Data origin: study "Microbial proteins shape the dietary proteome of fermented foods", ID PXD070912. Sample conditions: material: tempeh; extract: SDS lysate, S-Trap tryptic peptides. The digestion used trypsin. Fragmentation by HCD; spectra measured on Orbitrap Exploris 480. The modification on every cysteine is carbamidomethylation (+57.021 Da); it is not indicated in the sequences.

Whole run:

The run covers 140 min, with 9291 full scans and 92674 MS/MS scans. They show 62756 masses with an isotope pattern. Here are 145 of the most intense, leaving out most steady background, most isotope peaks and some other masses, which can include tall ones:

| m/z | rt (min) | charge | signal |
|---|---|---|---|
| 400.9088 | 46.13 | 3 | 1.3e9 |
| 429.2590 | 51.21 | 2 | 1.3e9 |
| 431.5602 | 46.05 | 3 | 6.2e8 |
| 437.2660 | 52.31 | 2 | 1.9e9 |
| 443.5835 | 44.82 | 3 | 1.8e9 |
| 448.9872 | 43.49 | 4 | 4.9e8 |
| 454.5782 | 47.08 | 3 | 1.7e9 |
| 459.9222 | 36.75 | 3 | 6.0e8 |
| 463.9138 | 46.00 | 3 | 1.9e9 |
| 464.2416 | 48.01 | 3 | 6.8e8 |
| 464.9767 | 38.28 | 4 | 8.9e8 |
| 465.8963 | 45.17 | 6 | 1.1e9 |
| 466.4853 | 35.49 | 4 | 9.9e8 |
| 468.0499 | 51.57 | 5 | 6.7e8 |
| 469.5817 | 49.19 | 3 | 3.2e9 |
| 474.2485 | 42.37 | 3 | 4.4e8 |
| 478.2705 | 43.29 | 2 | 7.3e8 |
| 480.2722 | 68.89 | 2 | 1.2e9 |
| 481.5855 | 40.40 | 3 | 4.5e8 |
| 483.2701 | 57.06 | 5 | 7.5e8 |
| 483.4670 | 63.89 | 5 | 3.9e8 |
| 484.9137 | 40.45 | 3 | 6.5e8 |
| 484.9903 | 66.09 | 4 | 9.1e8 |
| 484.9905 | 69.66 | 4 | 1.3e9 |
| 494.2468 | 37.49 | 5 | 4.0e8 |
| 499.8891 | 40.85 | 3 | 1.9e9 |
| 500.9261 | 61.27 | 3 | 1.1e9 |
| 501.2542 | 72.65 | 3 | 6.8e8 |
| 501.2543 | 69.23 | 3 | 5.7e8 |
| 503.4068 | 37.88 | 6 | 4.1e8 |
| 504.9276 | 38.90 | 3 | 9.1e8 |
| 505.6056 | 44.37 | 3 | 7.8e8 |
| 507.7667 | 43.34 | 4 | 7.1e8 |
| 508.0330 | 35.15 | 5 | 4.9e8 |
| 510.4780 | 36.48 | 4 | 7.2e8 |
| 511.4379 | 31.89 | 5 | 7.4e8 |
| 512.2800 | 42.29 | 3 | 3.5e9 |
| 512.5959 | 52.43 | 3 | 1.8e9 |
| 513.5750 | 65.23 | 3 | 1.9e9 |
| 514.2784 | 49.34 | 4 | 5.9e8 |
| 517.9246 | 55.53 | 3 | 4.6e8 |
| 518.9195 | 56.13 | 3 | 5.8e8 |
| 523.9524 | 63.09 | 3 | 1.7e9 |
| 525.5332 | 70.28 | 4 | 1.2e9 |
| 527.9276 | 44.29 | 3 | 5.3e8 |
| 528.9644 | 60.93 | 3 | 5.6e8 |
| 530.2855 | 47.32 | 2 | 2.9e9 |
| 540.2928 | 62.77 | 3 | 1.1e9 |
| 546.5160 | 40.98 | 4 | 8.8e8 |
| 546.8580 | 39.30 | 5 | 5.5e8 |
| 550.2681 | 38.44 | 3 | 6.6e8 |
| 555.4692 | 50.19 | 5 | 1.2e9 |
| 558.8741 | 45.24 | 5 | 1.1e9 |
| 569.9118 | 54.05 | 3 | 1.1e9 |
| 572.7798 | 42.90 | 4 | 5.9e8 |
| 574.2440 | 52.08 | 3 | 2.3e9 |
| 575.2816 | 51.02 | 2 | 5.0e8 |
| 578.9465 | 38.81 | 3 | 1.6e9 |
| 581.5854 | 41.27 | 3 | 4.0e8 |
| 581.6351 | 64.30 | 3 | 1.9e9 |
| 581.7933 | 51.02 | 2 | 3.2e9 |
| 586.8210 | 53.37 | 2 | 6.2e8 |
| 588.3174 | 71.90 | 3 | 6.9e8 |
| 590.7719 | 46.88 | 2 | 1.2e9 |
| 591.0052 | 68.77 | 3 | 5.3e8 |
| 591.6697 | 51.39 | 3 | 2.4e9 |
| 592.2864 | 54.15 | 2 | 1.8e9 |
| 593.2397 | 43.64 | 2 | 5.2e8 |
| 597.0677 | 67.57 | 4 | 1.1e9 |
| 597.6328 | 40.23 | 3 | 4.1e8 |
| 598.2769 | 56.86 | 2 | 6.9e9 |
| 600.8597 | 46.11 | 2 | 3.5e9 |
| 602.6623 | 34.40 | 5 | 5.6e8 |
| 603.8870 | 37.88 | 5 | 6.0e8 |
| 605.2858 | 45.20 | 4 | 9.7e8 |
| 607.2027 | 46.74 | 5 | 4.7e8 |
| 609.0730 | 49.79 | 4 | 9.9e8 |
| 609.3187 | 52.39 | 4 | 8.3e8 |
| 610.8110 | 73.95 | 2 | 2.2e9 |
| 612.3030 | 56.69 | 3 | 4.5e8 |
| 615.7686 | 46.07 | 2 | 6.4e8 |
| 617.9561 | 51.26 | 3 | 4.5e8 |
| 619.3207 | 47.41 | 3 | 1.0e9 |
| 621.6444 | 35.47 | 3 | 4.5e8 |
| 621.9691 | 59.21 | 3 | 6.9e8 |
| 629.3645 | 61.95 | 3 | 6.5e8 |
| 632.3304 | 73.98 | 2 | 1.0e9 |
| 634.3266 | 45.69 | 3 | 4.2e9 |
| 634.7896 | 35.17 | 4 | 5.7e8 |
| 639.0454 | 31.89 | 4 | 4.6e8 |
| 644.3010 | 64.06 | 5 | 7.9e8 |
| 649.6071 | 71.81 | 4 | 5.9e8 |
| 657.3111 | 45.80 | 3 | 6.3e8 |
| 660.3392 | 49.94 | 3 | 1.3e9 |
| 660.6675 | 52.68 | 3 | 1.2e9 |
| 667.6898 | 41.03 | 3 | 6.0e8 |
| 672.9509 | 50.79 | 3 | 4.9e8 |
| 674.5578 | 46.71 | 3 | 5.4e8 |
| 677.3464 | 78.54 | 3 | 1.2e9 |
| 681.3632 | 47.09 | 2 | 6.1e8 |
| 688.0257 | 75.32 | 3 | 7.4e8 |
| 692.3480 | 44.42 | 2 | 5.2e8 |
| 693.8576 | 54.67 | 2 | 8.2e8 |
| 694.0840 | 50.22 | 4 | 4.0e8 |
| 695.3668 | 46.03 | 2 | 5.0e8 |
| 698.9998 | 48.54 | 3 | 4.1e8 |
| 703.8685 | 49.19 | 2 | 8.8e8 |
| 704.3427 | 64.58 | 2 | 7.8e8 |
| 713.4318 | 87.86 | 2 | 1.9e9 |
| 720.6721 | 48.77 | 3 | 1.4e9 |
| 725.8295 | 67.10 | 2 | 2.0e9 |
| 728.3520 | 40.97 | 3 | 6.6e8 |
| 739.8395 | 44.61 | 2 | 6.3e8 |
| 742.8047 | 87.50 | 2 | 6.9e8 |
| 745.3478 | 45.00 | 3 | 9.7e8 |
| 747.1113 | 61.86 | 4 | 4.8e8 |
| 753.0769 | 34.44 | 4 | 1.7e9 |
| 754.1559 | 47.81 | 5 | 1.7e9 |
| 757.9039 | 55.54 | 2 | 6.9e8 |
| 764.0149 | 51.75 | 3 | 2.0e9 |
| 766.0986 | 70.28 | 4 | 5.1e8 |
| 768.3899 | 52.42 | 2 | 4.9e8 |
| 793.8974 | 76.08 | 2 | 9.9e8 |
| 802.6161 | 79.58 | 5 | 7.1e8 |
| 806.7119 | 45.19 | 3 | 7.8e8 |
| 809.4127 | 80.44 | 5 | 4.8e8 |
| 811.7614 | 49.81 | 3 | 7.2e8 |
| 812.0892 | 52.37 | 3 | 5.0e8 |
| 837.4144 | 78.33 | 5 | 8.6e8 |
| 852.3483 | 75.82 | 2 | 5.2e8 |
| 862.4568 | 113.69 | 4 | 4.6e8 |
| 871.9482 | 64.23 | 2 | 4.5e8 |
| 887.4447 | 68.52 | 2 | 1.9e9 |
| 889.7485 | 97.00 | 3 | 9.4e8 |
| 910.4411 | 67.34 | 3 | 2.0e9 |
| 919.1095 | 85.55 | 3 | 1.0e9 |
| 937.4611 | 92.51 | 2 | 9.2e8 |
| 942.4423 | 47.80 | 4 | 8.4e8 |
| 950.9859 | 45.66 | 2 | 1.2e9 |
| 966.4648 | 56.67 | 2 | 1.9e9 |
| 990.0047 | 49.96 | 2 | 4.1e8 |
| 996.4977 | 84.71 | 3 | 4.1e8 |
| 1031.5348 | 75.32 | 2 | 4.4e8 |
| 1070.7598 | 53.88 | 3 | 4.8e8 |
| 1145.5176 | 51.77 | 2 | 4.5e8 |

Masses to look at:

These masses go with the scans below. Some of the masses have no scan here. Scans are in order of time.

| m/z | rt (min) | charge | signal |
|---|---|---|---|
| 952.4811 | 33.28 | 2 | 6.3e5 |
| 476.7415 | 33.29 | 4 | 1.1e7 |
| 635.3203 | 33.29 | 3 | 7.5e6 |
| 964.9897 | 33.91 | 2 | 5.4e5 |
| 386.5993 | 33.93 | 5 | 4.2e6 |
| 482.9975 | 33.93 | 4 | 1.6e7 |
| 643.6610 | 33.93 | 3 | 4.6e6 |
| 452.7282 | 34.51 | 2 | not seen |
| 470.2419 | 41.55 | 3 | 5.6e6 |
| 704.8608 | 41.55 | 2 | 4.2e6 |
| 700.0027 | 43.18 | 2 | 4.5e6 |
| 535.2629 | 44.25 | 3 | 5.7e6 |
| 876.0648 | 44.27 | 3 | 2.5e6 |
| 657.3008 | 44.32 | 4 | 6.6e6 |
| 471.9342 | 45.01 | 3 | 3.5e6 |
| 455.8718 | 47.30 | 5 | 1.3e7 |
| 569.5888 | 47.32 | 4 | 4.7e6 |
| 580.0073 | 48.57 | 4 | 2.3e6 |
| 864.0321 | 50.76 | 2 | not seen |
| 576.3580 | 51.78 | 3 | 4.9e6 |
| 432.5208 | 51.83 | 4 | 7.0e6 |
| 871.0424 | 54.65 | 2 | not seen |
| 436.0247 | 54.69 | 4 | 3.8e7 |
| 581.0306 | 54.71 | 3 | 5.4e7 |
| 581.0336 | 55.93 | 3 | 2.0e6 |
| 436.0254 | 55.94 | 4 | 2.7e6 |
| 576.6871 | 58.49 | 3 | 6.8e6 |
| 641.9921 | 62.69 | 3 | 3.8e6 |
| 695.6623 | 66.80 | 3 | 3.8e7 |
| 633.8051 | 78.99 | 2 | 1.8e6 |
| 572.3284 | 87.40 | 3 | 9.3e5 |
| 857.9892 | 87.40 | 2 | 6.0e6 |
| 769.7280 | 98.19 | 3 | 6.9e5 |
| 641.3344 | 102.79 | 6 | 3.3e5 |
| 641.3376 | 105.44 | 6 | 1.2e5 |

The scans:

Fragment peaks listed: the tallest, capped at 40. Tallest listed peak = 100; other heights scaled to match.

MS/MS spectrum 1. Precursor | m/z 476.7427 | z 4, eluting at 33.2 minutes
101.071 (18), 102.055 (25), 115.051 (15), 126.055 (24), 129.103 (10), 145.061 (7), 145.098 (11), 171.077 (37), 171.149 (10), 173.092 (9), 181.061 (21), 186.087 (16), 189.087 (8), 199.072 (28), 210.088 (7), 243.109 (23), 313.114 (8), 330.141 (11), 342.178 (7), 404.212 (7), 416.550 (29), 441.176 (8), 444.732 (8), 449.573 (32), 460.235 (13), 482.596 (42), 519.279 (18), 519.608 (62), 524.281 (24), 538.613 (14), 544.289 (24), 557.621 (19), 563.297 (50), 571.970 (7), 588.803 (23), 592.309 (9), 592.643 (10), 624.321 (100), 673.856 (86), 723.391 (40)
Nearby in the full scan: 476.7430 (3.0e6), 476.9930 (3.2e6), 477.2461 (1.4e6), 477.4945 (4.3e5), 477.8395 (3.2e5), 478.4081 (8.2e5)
Proposed peptides: {"ESGGQVVAEKGRETETAR": "99%"}
Peak assignments: 624.32 [y11(2+)] | 673.86 [y12(2+)] | 563.30 [y16(3+)] | 482.60 [y13(3+)] | 723.39 [y13(2+)] | 449.57 [y12(3+)] | 416.55 [y11(3+)] | 199.07 [b2-H2O] | 102.06 [a1] | 524.28 [y9(2+)] | 544.29 [y15(3+)] | 588.80 [y10(2+)] | 243.11 [int(GGQ)] | 101.07 [imm Q] | 186.09 [int(GQ)] | 115.05 [int(GG)] | 460.24 [y8(2+)] | 145.10 [int(TA-CO)] | 330.14 [int(SGGQ)] | 592.64 [y17(3+) M+1] | 173.09 [int(TA)] | 592.31 [y17(3+)] | 441.18 [b5-H2O] | 313.11 [b4-H2O] | 189.09 [a2] | 342.18 [int(GGQV)] | 145.06 [int(SG)]

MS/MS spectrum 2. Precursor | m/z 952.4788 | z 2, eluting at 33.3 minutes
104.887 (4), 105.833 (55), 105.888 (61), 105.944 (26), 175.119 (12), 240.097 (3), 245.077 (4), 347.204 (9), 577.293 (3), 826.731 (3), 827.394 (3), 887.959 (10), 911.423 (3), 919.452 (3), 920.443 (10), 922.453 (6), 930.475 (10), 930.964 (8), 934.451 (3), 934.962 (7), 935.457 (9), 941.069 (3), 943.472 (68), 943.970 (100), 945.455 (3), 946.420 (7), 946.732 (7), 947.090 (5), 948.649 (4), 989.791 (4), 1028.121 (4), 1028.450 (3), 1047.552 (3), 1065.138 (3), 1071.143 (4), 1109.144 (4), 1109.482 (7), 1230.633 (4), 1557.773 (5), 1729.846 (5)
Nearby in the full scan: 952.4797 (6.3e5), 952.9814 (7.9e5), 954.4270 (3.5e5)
Proposed peptides: {"ESGGQVVAEKGRETETAR": "90%"}
Peak assignments: 943.97 [prec-NH3(2+)] | 943.47 [prec-H2O(2+)] | 175.12 [y1] | 887.96 [y17(2+)] | 347.20 [y3] | 1729.85 [b17] | 1557.77 [b15] | 577.29 [y5] | 919.45 [y8] | 1047.55 [y9]

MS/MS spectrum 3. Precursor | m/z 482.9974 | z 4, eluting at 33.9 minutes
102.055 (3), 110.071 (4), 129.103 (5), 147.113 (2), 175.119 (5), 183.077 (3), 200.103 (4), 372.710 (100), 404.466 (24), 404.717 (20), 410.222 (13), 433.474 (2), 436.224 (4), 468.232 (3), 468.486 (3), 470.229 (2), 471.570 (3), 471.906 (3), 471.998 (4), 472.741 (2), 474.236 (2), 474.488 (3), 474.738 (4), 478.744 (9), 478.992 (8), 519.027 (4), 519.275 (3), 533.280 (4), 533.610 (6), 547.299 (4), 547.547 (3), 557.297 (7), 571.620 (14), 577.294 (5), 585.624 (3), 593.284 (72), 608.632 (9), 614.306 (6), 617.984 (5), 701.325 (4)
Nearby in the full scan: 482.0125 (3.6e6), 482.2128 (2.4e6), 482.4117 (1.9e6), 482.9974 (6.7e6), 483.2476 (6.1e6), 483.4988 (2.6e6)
Proposed peptides: {"AQDTREAAARDAREAAAR": "90%"}
Peak assignments: 372.71 [y7(2+)] | 593.28 [b11(2+)] | 404.47 [y15(4+)] | 404.72 [y15(4+) M+1] | 410.22 [y12(3+)] | 478.74 [prec-NH3(4+)] | 478.99 [prec-NH3(4+) M+1] | 577.29 [y16(3+)] | 175.12 [y1] | 200.10 [b2] | 701.33 [b6] | 102.06 [imm E] | 585.62 [b17(3+)] | 471.91 [b13(3+) M+1] | 183.08 [b2-NH3] | 471.57 [b13(3+)]

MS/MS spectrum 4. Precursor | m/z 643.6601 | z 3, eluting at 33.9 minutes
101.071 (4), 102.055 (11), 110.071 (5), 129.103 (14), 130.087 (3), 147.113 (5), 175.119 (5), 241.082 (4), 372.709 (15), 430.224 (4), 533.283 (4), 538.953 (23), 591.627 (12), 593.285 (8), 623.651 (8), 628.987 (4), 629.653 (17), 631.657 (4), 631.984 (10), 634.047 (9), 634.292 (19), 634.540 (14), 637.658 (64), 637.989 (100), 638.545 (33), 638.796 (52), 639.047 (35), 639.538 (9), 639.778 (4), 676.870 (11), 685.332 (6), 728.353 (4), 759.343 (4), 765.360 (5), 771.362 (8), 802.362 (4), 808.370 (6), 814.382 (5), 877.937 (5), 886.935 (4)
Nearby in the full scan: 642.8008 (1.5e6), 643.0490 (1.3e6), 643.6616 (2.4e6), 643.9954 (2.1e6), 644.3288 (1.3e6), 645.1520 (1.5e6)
The same neutral mass as scan 3, at another charge and at about the same time. Recurring here: scan 3's b11(2+), y1 and y7(2+).
Proposed peptides: {"AQDTREAAARDAREAAAR": "60%"}
Peak assignments: 637.99 [prec-NH3(3+)] | 637.66 [prec-H2O(3+)] | 538.95 [y15(3+)] | 372.71 [y7(2+)] | 102.06 [imm E] | 593.29 [b11(2+)] | 175.12 [y1] | 877.94 [b17(2+)] | 430.22 [y8(2+)] | 101.07 [imm Q]

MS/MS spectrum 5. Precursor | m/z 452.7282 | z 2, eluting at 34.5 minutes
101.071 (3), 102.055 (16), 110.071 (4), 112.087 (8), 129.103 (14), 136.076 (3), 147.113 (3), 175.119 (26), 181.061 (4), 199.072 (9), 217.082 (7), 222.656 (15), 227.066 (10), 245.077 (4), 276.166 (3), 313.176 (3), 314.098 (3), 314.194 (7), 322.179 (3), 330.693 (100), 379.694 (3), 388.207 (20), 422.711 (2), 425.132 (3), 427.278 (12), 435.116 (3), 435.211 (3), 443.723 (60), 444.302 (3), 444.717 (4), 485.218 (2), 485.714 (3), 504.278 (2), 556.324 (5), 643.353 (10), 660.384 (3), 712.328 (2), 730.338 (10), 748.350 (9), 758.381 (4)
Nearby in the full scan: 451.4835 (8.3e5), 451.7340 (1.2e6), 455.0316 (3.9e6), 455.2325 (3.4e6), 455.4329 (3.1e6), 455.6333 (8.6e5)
Proposed peptides: {"EDSELRR": "95%"}
Peak assignments: 330.69 [y5(2+)] | 443.72 [prec-H2O(2+)] | 175.12 [y1] | 388.21 [y6(2+)] | 102.06 [a1] | 427.28 [y3-NH3] | 730.34 [b6] | 643.35 [y5-NH3] | 227.07 [b2-H2O] | 112.09 [imm R-NH3] | 217.08 [a2] | 314.19 [y2-NH3] | 556.32 [y4-NH3] | 758.38 [y6-NH3] | 245.08 [b2] | 322.18 [y5-NH3(2+)] | 314.10 [b3-H2O] | 444.30 [y3] | 379.69 [y6-NH3(2+)] | 660.38 [y5] | 712.33 [b6-H2O]

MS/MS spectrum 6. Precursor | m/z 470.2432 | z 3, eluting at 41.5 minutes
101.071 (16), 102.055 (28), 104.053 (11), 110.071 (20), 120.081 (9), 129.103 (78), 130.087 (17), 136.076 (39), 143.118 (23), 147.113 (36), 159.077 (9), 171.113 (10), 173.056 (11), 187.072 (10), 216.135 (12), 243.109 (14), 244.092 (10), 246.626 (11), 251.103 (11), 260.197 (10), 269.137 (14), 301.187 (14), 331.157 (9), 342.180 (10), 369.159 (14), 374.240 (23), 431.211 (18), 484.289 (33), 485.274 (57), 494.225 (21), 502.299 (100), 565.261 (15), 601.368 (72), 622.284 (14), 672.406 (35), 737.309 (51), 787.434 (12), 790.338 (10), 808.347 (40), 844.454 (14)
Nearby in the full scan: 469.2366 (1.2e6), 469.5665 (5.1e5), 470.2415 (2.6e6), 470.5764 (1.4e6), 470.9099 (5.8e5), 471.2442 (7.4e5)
Proposed peptides: {"SKDYAGDAVQNIK": "99%"}
Peak assignments: 502.30 [y4] | 129.10 [y1-H2O] | 601.37 [y5] | 485.27 [y4-NH3] | 737.31 [b7] | 808.35 [b8] | 136.08 [imm Y] | 147.11 [y1] | 672.41 [y6] | 484.29 [y4-H2O] | 374.24 [y3] | 143.12 [int(AV-CO)] | 494.23 [b4] | 130.09 [y1-NH3] | 101.07 [imm Q] | 565.26 [b5] | 369.16 [b7(2+)] | 243.11 [int(QN)] | 622.28 [b6] | 844.45 [y8] | 301.19 [y5(2+)] | 787.43 [y7] | 216.14 [b2] | 173.06 [int(GD)] | 171.11 [int(AV)] | 244.09 [int(AGD)] | 342.18 [int(VQN)] | 790.34 [b8-H2O] | 260.20 [y2] | 187.07 [int(DA)] | 159.08 [int(DA-CO)]

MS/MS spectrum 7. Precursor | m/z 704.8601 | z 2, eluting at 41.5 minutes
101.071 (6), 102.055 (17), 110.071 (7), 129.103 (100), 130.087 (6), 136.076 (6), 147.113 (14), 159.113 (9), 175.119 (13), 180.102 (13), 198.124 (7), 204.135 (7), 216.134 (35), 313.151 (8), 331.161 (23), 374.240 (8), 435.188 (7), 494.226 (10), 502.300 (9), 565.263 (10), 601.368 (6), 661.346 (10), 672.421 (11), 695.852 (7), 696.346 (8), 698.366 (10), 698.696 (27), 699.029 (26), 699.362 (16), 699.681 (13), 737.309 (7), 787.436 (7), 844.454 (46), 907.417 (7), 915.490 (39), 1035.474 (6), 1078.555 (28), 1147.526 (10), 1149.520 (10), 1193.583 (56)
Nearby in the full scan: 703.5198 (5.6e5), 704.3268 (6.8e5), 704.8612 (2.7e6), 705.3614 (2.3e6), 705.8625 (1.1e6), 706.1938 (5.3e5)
Same neutral mass as scan 6, in a different charge state and at about the same time. Shared peaks include scan 6's b5, b7, y1, y3, y4, y5, y7 and y8.
Proposed peptides: {"SKDYAGDAVQNIK": "99%"}
Peak assignments: 129.10 [y1-H2O] | 1193.58 [y11] | 844.45 [y8] | 915.49 [y9] | 216.13 [b2] | 1078.56 [y10] | 331.16 [b3] | 147.11 [y1] | 494.23 [b4] | 565.26 [b5] | 661.35 [y12(2+)] | 1149.52 [b11] | 502.30 [y4] | 696.35 [prec-NH3(2+)] | 374.24 [y3] | 313.15 [b3-H2O] | 198.12 [b2-H2O] | 787.44 [y7] | 737.31 [b7] | 695.85 [prec-H2O(2+)] | 907.42 [b9] | 136.08 [imm Y] | 101.07 [imm Q] | 130.09 [y1-NH3] | 1035.47 [b10] | 601.37 [y5]

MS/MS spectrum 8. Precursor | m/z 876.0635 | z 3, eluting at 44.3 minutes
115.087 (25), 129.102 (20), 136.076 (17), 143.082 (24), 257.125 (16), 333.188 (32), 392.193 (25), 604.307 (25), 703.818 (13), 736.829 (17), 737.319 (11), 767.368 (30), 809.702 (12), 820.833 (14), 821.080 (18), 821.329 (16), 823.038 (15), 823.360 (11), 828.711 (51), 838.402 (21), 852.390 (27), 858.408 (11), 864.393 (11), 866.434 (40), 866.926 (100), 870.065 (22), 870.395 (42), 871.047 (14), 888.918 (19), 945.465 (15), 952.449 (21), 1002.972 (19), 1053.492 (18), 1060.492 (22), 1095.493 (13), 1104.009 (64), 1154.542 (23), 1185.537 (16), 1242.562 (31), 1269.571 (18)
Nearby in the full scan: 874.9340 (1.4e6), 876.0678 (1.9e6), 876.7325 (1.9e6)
Proposed peptides: {"AAGGYSDDINKQHDTTNAYGVDTGR": "99%"}
Peak assignments: 1104.01 [y20(2+)] | 828.71 [y23(3+)] | 870.40 [prec-NH3(3+)] | 333.19 [y3] | 1242.56 [y23(2+)] | 767.37 [y7] | 852.39 [y24(3+)] | 115.09 [a2] | 604.31 [y6] | 143.08 [b2] | 1154.54 [y11] | 870.07 [prec-H2O(3+)] | 1060.49 [y19(2+)] | 838.40 [y8] | 952.45 [y9] | 1002.97 [y18(2+)] | 888.92 [y16(2+)] | 1269.57 [y12] | 1053.49 [y10] | 736.83 [b14(2+)] | 136.08 [imm Y] | 257.13 [b4] | 1185.54 [y21(2+)] | 945.47 [y17(2+)] | 1095.49 [y20-NH3(2+)] | 703.82 [y13(2+)] | 809.70 [y22(3+)]

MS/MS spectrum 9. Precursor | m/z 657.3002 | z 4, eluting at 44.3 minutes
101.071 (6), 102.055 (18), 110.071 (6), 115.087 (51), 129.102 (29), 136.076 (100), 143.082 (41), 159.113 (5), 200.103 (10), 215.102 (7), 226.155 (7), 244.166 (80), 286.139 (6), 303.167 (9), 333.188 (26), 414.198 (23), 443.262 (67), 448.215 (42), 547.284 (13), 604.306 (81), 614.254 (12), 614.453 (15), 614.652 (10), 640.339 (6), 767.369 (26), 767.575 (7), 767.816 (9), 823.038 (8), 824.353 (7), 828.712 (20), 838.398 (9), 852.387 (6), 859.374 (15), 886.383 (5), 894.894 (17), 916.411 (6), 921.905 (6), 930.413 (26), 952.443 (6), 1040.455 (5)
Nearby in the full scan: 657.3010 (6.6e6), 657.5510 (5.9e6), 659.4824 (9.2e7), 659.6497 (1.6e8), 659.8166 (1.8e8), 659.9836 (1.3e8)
The same neutral mass as scan 8, at another charge and at about the same time. Shared peaks include scan 8's b2, y3, y6, y7, y8, y9, y23(3+) and y24(3+).
Proposed peptides: {"AAGGYSDDINKQHDTTNAYGVDTGR": "90%"}
Peak assignments: 136.08 [imm Y] | 604.31 [y6] | 115.09 [a2] | 448.22 [y4] | 143.08 [b2] | 930.41 [b18(2+)] | 767.37 [y7] | 333.19 [y3] | 828.71 [y23(3+)] | 894.89 [b17(2+)] | 547.28 [y5] | 200.10 [b3] | 838.40 [y8] | 215.10 [int(VD)] | 921.91 [b18-NH3(2+)] | 952.44 [y9] | 101.07 [imm Q] | 852.39 [y24(3+)] | 110.07 [imm H] | 886.38 [b17-NH3(2+)] | 1040.46 [b20(2+)]

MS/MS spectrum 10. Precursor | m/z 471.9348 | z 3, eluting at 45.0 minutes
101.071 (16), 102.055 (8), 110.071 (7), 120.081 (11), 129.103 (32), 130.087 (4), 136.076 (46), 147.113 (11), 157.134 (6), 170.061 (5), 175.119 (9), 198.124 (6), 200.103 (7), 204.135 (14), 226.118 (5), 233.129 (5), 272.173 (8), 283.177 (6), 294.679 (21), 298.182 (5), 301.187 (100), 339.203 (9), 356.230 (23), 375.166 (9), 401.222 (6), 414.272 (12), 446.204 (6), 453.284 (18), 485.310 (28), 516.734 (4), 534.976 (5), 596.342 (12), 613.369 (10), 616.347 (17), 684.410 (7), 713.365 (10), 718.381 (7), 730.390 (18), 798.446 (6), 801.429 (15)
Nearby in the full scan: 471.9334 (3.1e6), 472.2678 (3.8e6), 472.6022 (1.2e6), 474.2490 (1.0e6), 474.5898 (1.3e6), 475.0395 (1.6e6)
Proposed peptides: {"KLNPYNAQALPGK": "99%"}
Peak assignments: 301.19 [y3] | 136.08 [imm Y] | 129.10 [y1-H2O] | 485.31 [y5] | 356.23 [b3] | 730.39 [b6] | 453.28 [b4] | 616.35 [b5] | 101.07 [imm Q] | 801.43 [b7] | 204.14 [y2] | 414.27 [y4] | 596.34 [y6-NH3] | 147.11 [y1] | 613.37 [y6] | 713.37 [b6-NH3] | 339.20 [b3-NH3] | 375.17 [int(NPY)] | 684.41 [y7] | 200.10 [int(AQ)] | 798.45 [y8] | 401.22 [b7(2+)] | 446.20 [int(PYNA)] | 283.18 [y3-H2O] | 130.09 [y1-NH3]

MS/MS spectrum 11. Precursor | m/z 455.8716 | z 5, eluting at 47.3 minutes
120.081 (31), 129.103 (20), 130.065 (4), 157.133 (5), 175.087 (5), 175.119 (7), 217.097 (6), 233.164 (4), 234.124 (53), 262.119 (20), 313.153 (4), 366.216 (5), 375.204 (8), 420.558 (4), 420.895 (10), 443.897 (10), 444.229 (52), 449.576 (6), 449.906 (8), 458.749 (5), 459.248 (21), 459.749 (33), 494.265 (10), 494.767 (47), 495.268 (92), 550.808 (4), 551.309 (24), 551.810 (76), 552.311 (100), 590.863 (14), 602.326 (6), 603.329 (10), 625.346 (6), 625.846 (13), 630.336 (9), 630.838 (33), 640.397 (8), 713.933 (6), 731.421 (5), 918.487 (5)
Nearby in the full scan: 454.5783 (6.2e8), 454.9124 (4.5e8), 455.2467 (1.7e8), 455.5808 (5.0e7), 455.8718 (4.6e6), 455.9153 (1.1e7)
Proposed peptides: {"APKPPSTGLFVGLNKGHVVTKK": "60%"}
Peak assignments: 120.08 [imm F] | 129.10 [y1-H2O] | 590.86 [y11(2+)] | 640.40 [y12(2+)] | 713.93 [y13(2+)]

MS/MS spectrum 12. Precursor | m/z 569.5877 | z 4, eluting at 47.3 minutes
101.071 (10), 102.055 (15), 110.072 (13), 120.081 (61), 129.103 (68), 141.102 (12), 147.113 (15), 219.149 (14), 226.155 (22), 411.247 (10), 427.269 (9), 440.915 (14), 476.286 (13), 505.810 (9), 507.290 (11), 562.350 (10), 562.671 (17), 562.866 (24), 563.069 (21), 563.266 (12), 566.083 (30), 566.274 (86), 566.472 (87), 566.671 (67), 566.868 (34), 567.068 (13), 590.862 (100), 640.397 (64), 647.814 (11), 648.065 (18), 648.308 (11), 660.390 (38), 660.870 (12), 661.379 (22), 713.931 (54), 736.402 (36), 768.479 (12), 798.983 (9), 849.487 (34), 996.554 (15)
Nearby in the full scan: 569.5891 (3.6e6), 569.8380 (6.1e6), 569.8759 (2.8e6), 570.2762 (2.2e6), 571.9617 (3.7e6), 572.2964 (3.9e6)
Proposed peptides: {"APKPPSTGLFVGLNKGHVVTKK": "99%"}
Peak assignments: 590.86 [y11(2+)] | 129.10 [y1-H2O] | 566.67 [y16(3+)] | 640.40 [y12(2+)] | 120.08 [imm F] | 713.93 [y13(2+)] | 660.39 [y19(3+)] | 736.40 [b8] | 849.49 [b9] | 661.38 [b7-H2O] | 226.16 [int(PK)] | 996.55 [b10] | 147.11 [y1] | 110.07 [imm H] | 476.29 [y13(3+)] | 141.10 [a2] | 768.48 [y7] | 507.29 [int(PKPPS)] | 562.35 [y10(2+)] | 505.81 [y9(2+)] | 798.98 [y15(2+)] | 427.27 [y12(3+)]

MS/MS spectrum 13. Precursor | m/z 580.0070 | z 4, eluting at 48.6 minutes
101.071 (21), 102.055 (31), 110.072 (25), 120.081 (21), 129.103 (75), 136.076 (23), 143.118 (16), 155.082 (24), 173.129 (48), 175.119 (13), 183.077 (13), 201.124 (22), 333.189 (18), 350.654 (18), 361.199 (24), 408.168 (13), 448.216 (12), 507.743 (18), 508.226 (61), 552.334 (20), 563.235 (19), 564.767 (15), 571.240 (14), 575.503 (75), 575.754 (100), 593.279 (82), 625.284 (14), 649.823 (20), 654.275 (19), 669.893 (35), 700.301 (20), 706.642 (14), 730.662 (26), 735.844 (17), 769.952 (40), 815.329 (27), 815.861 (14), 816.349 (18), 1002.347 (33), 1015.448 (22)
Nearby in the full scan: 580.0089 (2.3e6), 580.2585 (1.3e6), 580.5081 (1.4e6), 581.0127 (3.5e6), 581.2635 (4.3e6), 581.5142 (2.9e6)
Proposed peptides: {"QAEDDKCGDIGISIDHDDGTR": "99%"}
Peak assignments: 575.75 [prec-NH3(4+)] | 593.28 [y11(2+)] | 575.50 [prec-H2O(4+)] | 508.23 [y9(2+)] | 173.13 [int(IS-CO)] | 1002.35 [b9-NH3] | 102.06 [imm E] | 815.33 [y7] | 110.07 [imm H] | 201.12 [int(IS)] | 1015.45 [y9] | 101.07 [a1] | 700.30 [y6] | 649.82 [y12(2+)] | 333.19 [y3] | 350.65 [y6(2+)] | 735.84 [y14(2+)] | 564.77 [y10(2+)] | 815.86 [y15(2+)] | 625.28 [y17(3+)] | 706.64 [y19(3+)] | 183.08 [b2-NH3] | 408.17 [y7(2+)] | 175.12 [y1] | 448.22 [y4]

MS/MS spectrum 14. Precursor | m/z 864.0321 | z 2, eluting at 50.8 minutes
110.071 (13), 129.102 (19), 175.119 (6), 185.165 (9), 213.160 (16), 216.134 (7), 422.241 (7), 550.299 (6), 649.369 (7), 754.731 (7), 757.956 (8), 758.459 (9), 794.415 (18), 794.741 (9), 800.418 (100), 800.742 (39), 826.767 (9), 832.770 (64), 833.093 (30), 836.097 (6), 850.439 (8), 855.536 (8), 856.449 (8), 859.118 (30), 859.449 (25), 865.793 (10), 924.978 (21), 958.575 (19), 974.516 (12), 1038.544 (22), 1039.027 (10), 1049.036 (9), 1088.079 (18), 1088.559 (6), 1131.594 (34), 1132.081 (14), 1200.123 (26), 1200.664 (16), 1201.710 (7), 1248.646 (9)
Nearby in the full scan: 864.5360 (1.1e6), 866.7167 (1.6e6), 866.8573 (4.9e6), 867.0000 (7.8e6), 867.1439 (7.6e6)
Proposed peptides: {"LVVSKNKPLVVQFQK": "90%"}
Peak assignments: 129.10 [y1-H2O] | 958.58 [y8] | 213.16 [b2] | 185.17 [a2] | 758.46 [y13(2+) M+1] | 757.96 [y13(2+)] | 649.37 [y5] | 422.24 [y3] | 550.30 [y4]

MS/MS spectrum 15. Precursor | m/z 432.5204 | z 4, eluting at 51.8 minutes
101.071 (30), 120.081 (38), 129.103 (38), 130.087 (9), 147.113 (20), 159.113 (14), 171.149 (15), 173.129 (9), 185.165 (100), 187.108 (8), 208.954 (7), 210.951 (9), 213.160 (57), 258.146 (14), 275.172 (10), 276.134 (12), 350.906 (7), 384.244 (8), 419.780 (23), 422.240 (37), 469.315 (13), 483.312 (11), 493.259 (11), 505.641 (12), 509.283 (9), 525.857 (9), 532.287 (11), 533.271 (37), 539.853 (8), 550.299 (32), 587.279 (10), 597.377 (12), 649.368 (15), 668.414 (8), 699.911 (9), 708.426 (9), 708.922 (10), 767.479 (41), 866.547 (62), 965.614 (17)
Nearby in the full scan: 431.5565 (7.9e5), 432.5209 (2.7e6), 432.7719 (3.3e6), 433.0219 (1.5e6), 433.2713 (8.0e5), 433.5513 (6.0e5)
The same neutral mass as scan 14, at another charge. Recurring here: that scan's b2, y3, y4 and y5.
Proposed peptides: {"LVVSKNKPLVVQFQK": "98%"}
Peak assignments: 185.17 [a2] | 866.55 [b8] | 213.16 [b2] | 120.08 [imm F] | 129.10 [y1-H2O] | 533.27 [y4-NH3] | 422.24 [y3] | 550.30 [y4] | 101.07 [imm Q] | 147.11 [y1] | 649.37 [y5] | 159.11 [int(VS-CO)] | 258.15 [y2-NH3] | 505.64 [y13(3+)] | 276.13 [int(QF)] | 532.29 [y4-H2O] | 275.17 [y2] | 708.92 [y12(2+) M+1] | 708.43 [y12(2+)] | 130.09 [y1-NH3] | 699.91 [y12-NH3(2+)] | 187.11 [int(VS)] | 539.85 [b10(2+)]

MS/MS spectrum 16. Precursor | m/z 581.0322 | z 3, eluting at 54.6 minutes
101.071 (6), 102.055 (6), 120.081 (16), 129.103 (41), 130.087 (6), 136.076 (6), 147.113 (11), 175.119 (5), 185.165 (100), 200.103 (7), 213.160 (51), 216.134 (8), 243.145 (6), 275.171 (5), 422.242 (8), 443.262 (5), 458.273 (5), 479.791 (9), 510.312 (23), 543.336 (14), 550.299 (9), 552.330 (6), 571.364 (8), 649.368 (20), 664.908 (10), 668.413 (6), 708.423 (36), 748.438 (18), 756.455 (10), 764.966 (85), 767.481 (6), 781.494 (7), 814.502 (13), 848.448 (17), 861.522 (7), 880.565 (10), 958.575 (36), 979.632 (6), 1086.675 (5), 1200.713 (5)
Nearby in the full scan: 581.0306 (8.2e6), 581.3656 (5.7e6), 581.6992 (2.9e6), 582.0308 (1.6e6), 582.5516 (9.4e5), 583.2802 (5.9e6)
Proposed peptides: no peptide assigned

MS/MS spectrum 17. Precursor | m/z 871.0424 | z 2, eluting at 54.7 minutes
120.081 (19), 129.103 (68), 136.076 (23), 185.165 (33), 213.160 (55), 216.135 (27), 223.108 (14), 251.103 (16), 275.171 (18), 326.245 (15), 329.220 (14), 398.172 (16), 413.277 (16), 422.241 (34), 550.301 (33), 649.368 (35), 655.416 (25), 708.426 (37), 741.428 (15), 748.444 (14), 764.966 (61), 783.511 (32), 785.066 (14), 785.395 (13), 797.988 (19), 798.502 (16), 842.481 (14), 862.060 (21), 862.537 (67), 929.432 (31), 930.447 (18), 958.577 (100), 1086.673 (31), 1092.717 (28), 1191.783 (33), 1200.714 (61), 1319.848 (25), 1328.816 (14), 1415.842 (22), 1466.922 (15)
Proposed peptides: no reliable match

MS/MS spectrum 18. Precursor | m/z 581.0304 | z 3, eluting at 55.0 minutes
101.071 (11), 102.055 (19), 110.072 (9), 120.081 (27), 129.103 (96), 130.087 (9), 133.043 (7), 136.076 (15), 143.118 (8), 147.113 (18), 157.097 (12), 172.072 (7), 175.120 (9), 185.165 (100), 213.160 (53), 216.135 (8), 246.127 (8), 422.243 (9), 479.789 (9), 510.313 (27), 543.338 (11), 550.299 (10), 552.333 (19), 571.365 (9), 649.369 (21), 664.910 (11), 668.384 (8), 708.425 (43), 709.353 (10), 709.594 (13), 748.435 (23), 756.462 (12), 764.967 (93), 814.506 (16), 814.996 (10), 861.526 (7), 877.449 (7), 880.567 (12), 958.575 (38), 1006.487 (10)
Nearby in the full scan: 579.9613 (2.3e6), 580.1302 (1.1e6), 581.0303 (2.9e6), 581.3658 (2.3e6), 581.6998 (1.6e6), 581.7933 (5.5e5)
Proposed peptides: no reliable match

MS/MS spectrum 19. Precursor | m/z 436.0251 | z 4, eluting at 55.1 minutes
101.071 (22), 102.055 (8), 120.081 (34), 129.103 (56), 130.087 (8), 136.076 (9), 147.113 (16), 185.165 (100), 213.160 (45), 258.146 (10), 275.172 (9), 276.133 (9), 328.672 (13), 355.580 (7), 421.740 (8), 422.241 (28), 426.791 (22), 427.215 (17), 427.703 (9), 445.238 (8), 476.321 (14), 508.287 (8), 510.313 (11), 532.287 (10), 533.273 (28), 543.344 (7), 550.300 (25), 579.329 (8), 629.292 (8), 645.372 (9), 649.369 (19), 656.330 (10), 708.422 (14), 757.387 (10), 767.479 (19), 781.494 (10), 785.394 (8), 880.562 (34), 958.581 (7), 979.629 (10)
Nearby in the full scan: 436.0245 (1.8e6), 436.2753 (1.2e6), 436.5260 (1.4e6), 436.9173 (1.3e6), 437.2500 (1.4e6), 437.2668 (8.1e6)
Proposed peptides: {"LVLSKNKPLVVQFQK": "85%"}
Peak assignments: 185.17 [a2] | 129.10 [y1-H2O] | 213.16 [b2] | 880.56 [b8] | 120.08 [imm F] | 533.27 [y4-NH3] | 422.24 [y3] | 550.30 [y4] | 101.07 [imm Q] | 649.37 [y5] | 147.11 [y1] | 708.42 [y12(2+)] | 510.31 [y13(3+)] | 258.15 [y2-NH3] | 532.29 [y4-H2O] | 275.17 [y2] | 276.13 [int(QF)] | 130.09 [y1-NH3] | 958.58 [y8]

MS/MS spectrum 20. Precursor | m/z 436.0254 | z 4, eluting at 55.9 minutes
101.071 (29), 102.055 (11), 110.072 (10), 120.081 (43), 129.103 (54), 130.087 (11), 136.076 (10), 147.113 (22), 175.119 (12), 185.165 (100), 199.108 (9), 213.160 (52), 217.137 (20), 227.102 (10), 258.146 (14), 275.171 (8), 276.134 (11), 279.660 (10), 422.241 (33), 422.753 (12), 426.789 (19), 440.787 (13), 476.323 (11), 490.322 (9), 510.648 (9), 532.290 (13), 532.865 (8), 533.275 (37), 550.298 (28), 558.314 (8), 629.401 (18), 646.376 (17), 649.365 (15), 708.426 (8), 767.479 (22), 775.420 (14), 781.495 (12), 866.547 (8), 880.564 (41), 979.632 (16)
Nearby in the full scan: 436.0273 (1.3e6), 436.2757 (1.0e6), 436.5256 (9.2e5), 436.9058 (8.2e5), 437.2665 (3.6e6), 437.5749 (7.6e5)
The same precursor as scan 19. Shared peaks include scan 19's b2, b8, y1, y2, y3, y4, y5 and y12(2+).
Proposed peptides: {"LVLSKNKPLVVQFQK": "85%"}
Peak assignments: 185.17 [a2] | 129.10 [y1-H2O] | 213.16 [b2] | 120.08 [imm F] | 880.56 [b8] | 533.28 [y4-NH3] | 422.24 [y3] | 101.07 [imm Q] | 550.30 [y4] | 147.11 [y1] | 649.37 [y5] | 258.15 [y2-NH3] | 440.79 [b8(2+)] | 532.29 [y4-H2O] | 422.75 [y7-NH3(2+)] | 276.13 [int(QF)] | 130.09 [y1-NH3] | 708.43 [y12(2+)] | 275.17 [y2]

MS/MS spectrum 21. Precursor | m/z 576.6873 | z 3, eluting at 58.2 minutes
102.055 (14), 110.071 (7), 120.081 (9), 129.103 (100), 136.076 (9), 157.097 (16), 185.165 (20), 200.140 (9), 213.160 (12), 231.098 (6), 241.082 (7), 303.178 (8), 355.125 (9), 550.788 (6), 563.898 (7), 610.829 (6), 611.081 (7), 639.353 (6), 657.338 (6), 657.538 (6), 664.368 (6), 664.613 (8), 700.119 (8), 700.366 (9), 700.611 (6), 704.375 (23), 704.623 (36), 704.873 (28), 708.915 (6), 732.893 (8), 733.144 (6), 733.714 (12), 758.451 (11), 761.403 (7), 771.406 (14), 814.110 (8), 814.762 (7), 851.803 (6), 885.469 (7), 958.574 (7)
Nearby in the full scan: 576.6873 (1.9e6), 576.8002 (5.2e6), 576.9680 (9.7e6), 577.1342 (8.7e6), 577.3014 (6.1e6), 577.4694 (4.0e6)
Against scan 14, this peptide measures about 0.99 Da heavier. Recurring here: that scan's b2 and y8. Shifted by that mass, divided by the ion's charge: scan 14's y13(2+) to 758.45.
Proposed peptides: {"LVVSKN[Deamidated]KPLVVQFQK": "55%"}
Peak assignments: 129.10 [y1-H2O] | 185.17 [a2] | 213.16 [b2] | 758.45 [y13(2+)] | 120.08 [imm F] | 958.57 [y8] | 708.92 [y12(2+)]

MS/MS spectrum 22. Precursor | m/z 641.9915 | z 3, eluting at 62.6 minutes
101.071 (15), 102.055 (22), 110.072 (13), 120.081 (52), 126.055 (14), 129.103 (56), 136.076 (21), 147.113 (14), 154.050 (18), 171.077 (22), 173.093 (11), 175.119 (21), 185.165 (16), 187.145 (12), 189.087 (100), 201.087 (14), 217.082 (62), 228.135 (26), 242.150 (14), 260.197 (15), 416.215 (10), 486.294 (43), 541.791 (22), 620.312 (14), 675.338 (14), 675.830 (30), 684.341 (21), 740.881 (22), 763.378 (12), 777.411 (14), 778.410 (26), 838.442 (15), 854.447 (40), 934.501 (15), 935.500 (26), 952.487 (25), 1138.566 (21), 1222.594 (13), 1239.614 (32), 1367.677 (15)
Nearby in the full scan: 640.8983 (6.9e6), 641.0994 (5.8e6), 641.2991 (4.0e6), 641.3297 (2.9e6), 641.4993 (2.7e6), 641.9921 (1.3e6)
Proposed peptides: {"SEGGLIQTWNSQHPELK": "99%"}
Peak assignments: 189.09 [a2] | 217.08 [b2] | 129.10 [y1-H2O] | 486.29 [y4] | 854.45 [y15(2+)] | 1239.61 [y10] | 675.83 [y11-NH3(2+)] | 228.14 [int(GGL)] | 952.49 [y8] | 740.88 [y12(2+)] | 102.06 [imm E] | 1138.57 [y9] | 684.34 [y11(2+)] | 260.20 [y2] | 1367.68 [y11] | 838.44 [y7] | 101.07 [imm Q] | 675.34 [y11-H2O(2+)] | 147.11 [y1] | 242.15 [int(IQ)] | 620.31 [y10(2+)] | 1222.59 [y10-NH3] | 110.07 [imm H]

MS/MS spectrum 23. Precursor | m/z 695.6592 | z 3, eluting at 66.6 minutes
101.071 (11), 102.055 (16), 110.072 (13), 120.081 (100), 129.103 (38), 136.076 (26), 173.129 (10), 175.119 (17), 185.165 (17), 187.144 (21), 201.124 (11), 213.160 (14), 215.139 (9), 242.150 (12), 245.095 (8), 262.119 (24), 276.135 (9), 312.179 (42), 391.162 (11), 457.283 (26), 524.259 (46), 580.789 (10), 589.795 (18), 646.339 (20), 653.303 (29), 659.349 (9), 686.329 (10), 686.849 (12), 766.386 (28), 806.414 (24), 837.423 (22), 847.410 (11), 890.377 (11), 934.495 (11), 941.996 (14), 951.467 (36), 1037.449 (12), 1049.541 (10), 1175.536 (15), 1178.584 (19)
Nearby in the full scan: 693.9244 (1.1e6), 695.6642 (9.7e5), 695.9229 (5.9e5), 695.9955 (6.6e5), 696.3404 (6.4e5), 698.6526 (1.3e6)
Proposed peptides: unidentified
A peptide near this m/z would explain some peaks: FNECQLNNLNALEPDHR (3+), giving 175.12 [y1] | 262.12 [b2] | 312.18 [y2] | 391.16 [b3] | 524.26 [y4] | 653.30 [y5] | 766.39 [y6] | 837.42 [y7] | 951.47 [y8] | 1178.58 [y10]

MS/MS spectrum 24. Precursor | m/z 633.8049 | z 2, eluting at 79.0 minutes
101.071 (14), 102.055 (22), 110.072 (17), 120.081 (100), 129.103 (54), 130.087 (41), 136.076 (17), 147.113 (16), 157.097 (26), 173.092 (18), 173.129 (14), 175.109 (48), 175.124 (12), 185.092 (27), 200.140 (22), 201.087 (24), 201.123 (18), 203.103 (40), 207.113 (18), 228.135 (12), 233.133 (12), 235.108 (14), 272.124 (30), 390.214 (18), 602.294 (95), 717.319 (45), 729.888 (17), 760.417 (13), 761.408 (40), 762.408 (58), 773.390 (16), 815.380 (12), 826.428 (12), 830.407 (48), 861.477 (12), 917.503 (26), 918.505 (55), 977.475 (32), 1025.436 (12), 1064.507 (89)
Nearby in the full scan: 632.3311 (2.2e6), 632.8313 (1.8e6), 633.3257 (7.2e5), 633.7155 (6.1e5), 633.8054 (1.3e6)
Proposed peptides: {"TTSFLDPDGWK": "99%"}
Peak assignments: 120.08 [imm F] | 602.29 [y5] | 1064.51 [y9] | 129.10 [y1-H2O] | 175.11 [a2] | 830.41 [y7] | 717.32 [y6] | 130.09 [y1-NH3] | 203.10 [b2] | 977.48 [y8] | 272.12 [b3-H2O] | 185.09 [b2-H2O] | 207.11 [int(SF-CO)] | 390.21 [y3] | 147.11 [y1] | 235.11 [int(SF)]

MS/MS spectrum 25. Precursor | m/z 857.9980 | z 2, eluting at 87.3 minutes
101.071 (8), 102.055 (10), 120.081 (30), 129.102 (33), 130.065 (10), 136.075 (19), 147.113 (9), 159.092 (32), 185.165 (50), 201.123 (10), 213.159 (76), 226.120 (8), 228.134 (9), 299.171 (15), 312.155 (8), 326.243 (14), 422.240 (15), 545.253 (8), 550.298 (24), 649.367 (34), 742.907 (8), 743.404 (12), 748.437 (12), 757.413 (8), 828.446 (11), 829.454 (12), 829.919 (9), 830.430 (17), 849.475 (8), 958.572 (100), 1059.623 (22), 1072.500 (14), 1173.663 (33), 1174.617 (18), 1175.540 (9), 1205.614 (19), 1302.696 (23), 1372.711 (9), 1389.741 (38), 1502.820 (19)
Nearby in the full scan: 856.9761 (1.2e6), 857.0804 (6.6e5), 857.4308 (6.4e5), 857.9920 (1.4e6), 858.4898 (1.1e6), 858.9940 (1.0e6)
Proposed peptides: {"LVLSENTPLVVQFQK": "90%"}
Peak assignments: 958.57 [y8] | 213.16 [b2] | 185.17 [a2] | 1389.74 [y12] | 649.37 [y5] | 1173.66 [y10] | 129.10 [y1-H2O] | 120.08 [imm F] | 550.30 [y4] | 1302.70 [y11] | 1059.62 [y9] | 1502.82 [y13] | 422.24 [y3] | 326.24 [b3] | 748.44 [y6] | 743.40 [y13-NH3(2+)] | 201.12 [int(LS)] | 102.06 [imm E] | 1372.71 [y12-NH3] | 228.13 [int(VQ)] | 147.11 [y1] | 849.48 [prec-NH3(2+)] | 742.91 [y13-H2O(2+)] | 101.07 [imm Q] | 757.41 [b7]

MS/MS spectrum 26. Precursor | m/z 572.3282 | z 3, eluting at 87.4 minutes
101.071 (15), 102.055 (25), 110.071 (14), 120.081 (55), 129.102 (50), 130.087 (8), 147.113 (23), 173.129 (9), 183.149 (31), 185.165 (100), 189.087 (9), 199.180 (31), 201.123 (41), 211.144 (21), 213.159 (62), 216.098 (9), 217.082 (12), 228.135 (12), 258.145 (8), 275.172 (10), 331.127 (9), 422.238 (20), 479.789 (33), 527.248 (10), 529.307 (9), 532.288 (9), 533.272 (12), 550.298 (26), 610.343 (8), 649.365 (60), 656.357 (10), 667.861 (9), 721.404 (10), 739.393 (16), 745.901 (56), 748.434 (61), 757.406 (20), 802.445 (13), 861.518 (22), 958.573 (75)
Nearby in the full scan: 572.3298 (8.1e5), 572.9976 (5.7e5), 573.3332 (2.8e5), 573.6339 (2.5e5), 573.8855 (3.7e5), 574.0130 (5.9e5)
The same neutral mass as scan 25, in a different charge state and at about the same time. Recurring here: that scan's b2, b7, y1, y3, y4, y5, y6 and y8.
Proposed peptides: {"LVLSENTPLVVQFQK": "99%"}
Peak assignments: 185.17 [a2] | 958.57 [y8] | 213.16 [b2] | 748.43 [y6] | 649.37 [y5] | 120.08 [imm F] | 129.10 [y1-H2O] | 201.12 [int(LS)] | 479.79 [y8(2+)] | 183.15 [int(PL-CO)] | 550.30 [y4] | 102.06 [imm E] | 147.11 [y1] | 861.52 [y7] | 211.14 [int(PL)] | 757.41 [b7] | 422.24 [y3] | 739.39 [b7-H2O] | 101.07 [imm Q] | 217.08 [int(SE)] | 228.14 [int(VQ)] | 533.27 [y4-NH3] | 275.17 [y2] | 656.36 [b6] | 532.29 [y4-H2O] | 331.13 [int(SEN)] | 189.09 [int(SE-CO)] | 173.13 [int(LS-CO)] | 216.10 [int(NT)] | 130.09 [y1-NH3] | 258.15 [y2-NH3]

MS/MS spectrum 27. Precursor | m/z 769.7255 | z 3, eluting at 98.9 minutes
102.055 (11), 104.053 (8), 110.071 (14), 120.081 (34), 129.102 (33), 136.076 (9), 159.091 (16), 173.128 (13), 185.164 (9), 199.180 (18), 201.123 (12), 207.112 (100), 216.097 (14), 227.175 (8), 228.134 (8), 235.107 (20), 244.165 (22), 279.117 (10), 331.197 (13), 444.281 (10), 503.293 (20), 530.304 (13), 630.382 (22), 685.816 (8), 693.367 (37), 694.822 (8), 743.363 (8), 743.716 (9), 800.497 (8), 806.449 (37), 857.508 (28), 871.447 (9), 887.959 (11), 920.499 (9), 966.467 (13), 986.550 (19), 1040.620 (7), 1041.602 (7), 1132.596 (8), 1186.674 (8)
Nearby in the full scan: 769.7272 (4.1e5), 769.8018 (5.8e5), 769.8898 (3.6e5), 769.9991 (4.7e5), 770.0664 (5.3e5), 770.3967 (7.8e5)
Proposed peptides: {"MFVPHYNLNANSIIYALNGR": "90%"}
Peak assignments: 806.45 [y7] | 693.37 [y6] | 120.08 [imm F] | 110.07 [imm H] | 530.30 [y5] | 279.12 [b2] | 136.08 [imm Y] | 694.82 [b12(2+)] | 685.82 [b12-H2O(2+)] | 104.05 [imm M]

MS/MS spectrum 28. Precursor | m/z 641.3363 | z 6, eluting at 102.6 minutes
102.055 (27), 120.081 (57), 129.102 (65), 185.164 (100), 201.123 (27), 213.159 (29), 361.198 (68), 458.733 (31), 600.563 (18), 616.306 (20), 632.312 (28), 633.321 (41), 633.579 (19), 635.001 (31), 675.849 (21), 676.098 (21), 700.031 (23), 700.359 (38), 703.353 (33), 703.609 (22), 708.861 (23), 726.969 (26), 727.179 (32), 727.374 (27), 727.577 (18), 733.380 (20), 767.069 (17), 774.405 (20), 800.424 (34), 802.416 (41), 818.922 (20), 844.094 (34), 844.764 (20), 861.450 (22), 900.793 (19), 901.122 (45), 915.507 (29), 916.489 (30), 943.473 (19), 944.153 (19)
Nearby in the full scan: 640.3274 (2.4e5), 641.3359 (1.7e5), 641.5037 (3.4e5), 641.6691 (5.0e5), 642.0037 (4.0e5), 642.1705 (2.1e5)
Proposed peptides: {"VINDRFGIVEGLMTTVHSITATQKTVDGPSAKDWR": "90%"}
Peak assignments: 185.16 [a2] | 361.20 [y2] | 120.08 [imm F] | 901.12 [y25(3+) M+1] | 802.42 [b7] | 844.09 [y23(3+)] | 800.42 [y22(3+)] | 458.73 [y8(2+)] | 915.51 [b8] | 213.16 [b2] | 102.06 [imm E] | 700.03 [y19(3+)] | 616.31 [y11(2+)] | 900.79 [y25(3+)]

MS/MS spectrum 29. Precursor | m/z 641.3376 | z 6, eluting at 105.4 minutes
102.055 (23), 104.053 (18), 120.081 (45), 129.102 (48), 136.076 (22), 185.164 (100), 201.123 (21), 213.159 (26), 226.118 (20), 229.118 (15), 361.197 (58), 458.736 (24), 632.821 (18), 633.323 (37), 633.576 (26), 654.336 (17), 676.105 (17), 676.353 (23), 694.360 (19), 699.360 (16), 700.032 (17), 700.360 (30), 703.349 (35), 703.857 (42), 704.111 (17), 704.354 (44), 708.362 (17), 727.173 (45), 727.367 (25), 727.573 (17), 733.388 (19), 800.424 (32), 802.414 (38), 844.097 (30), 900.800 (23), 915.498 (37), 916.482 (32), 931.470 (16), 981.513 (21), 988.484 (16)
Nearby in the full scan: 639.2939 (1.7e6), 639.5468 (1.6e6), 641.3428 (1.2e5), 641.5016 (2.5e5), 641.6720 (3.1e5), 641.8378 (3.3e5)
Same precursor as scan 28, but 3 min later. Shared peaks include that scan's b7, b8, y2, y8(2+), y19(3+), y22(3+), y23(3+) and y25(3+).
Proposed peptides: {"VINDRFGIVEGLMTTVHSITATQKTVDGPSAKDWR": "90%"}
Peak assignments: 185.16 [a2] | 361.20 [y2] | 120.08 [imm F] | 802.41 [b7] | 915.50 [b8] | 916.48 [y8] | 800.42 [y22(3+)] | 700.36 [y19(3+) M+1] | 844.10 [y23(3+)] | 213.16 [b2] | 458.74 [y8(2+)] | 102.06 [imm E] | 900.80 [y25(3+)] | 201.12 [int(TV)] | 104.05 [imm M] | 654.34 [y18(3+)] | 700.03 [y19(3+)] | 229.12 [int(VE)]

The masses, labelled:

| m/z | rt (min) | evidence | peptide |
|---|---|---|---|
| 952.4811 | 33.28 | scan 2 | ESGGQVVAEKGRETETAR |
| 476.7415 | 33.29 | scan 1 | ESGGQVVAEKGRETETAR |
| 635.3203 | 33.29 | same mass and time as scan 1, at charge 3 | ESGGQVVAEKGRETETAR |
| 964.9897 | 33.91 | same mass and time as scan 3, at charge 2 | AQDTREAAARDAREAAAR |
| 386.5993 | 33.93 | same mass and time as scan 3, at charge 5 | AQDTREAAARDAREAAAR |
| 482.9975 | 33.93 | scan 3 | AQDTREAAARDAREAAAR |
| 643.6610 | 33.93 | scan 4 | AQDTREAAARDAREAAAR (uncertain) |
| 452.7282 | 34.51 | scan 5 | EDSELRR |
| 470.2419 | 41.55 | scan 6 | SKDYAGDAVQNIK |
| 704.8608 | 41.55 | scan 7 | SKDYAGDAVQNIK |
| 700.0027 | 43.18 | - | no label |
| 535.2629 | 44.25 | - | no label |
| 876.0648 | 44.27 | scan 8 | AAGGYSDDINKQHDTTNAYGVDTGR |
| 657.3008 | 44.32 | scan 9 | AAGGYSDDINKQHDTTNAYGVDTGR |
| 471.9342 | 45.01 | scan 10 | KLNPYNAQALPGK |
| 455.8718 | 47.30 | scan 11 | APKPPSTGLFVGLNKGHVVTKK (uncertain) |
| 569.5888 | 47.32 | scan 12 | APKPPSTGLFVGLNKGHVVTKK |
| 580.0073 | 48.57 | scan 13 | QAEDDKCGDIGISIDHDDGTR |
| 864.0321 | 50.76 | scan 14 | LVVSKNKPLVVQFQK |
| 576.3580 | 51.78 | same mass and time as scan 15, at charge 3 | LVVSKNKPLVVQFQK |
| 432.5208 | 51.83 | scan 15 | LVVSKNKPLVVQFQK |
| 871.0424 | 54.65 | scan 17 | no label |
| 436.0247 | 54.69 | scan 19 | LVLSKNKPLVVQFQK |
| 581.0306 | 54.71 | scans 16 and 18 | no label |
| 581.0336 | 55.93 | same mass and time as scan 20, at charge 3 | LVLSKNKPLVVQFQK |
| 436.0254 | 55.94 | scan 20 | LVLSKNKPLVVQFQK |
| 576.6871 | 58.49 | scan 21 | LVVSKN[Deamidated]KPLVVQFQK (uncertain) |
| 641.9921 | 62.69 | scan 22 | SEGGLIQTWNSQHPELK |
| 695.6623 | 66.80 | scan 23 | no label |
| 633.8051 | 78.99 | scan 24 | TTSFLDPDGWK |
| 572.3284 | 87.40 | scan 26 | LVLSENTPLVVQFQK |
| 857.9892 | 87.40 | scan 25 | LVLSENTPLVVQFQK |
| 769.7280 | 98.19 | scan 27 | MFVPHYNLNANSIIYALNGR |
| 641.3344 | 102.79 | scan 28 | VINDRFGIVEGLMTTVHSITATQKTVDGPSAKDWR |
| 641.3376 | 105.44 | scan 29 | VINDRFGIVEGLMTTVHSITATQKTVDGPSAKDWR |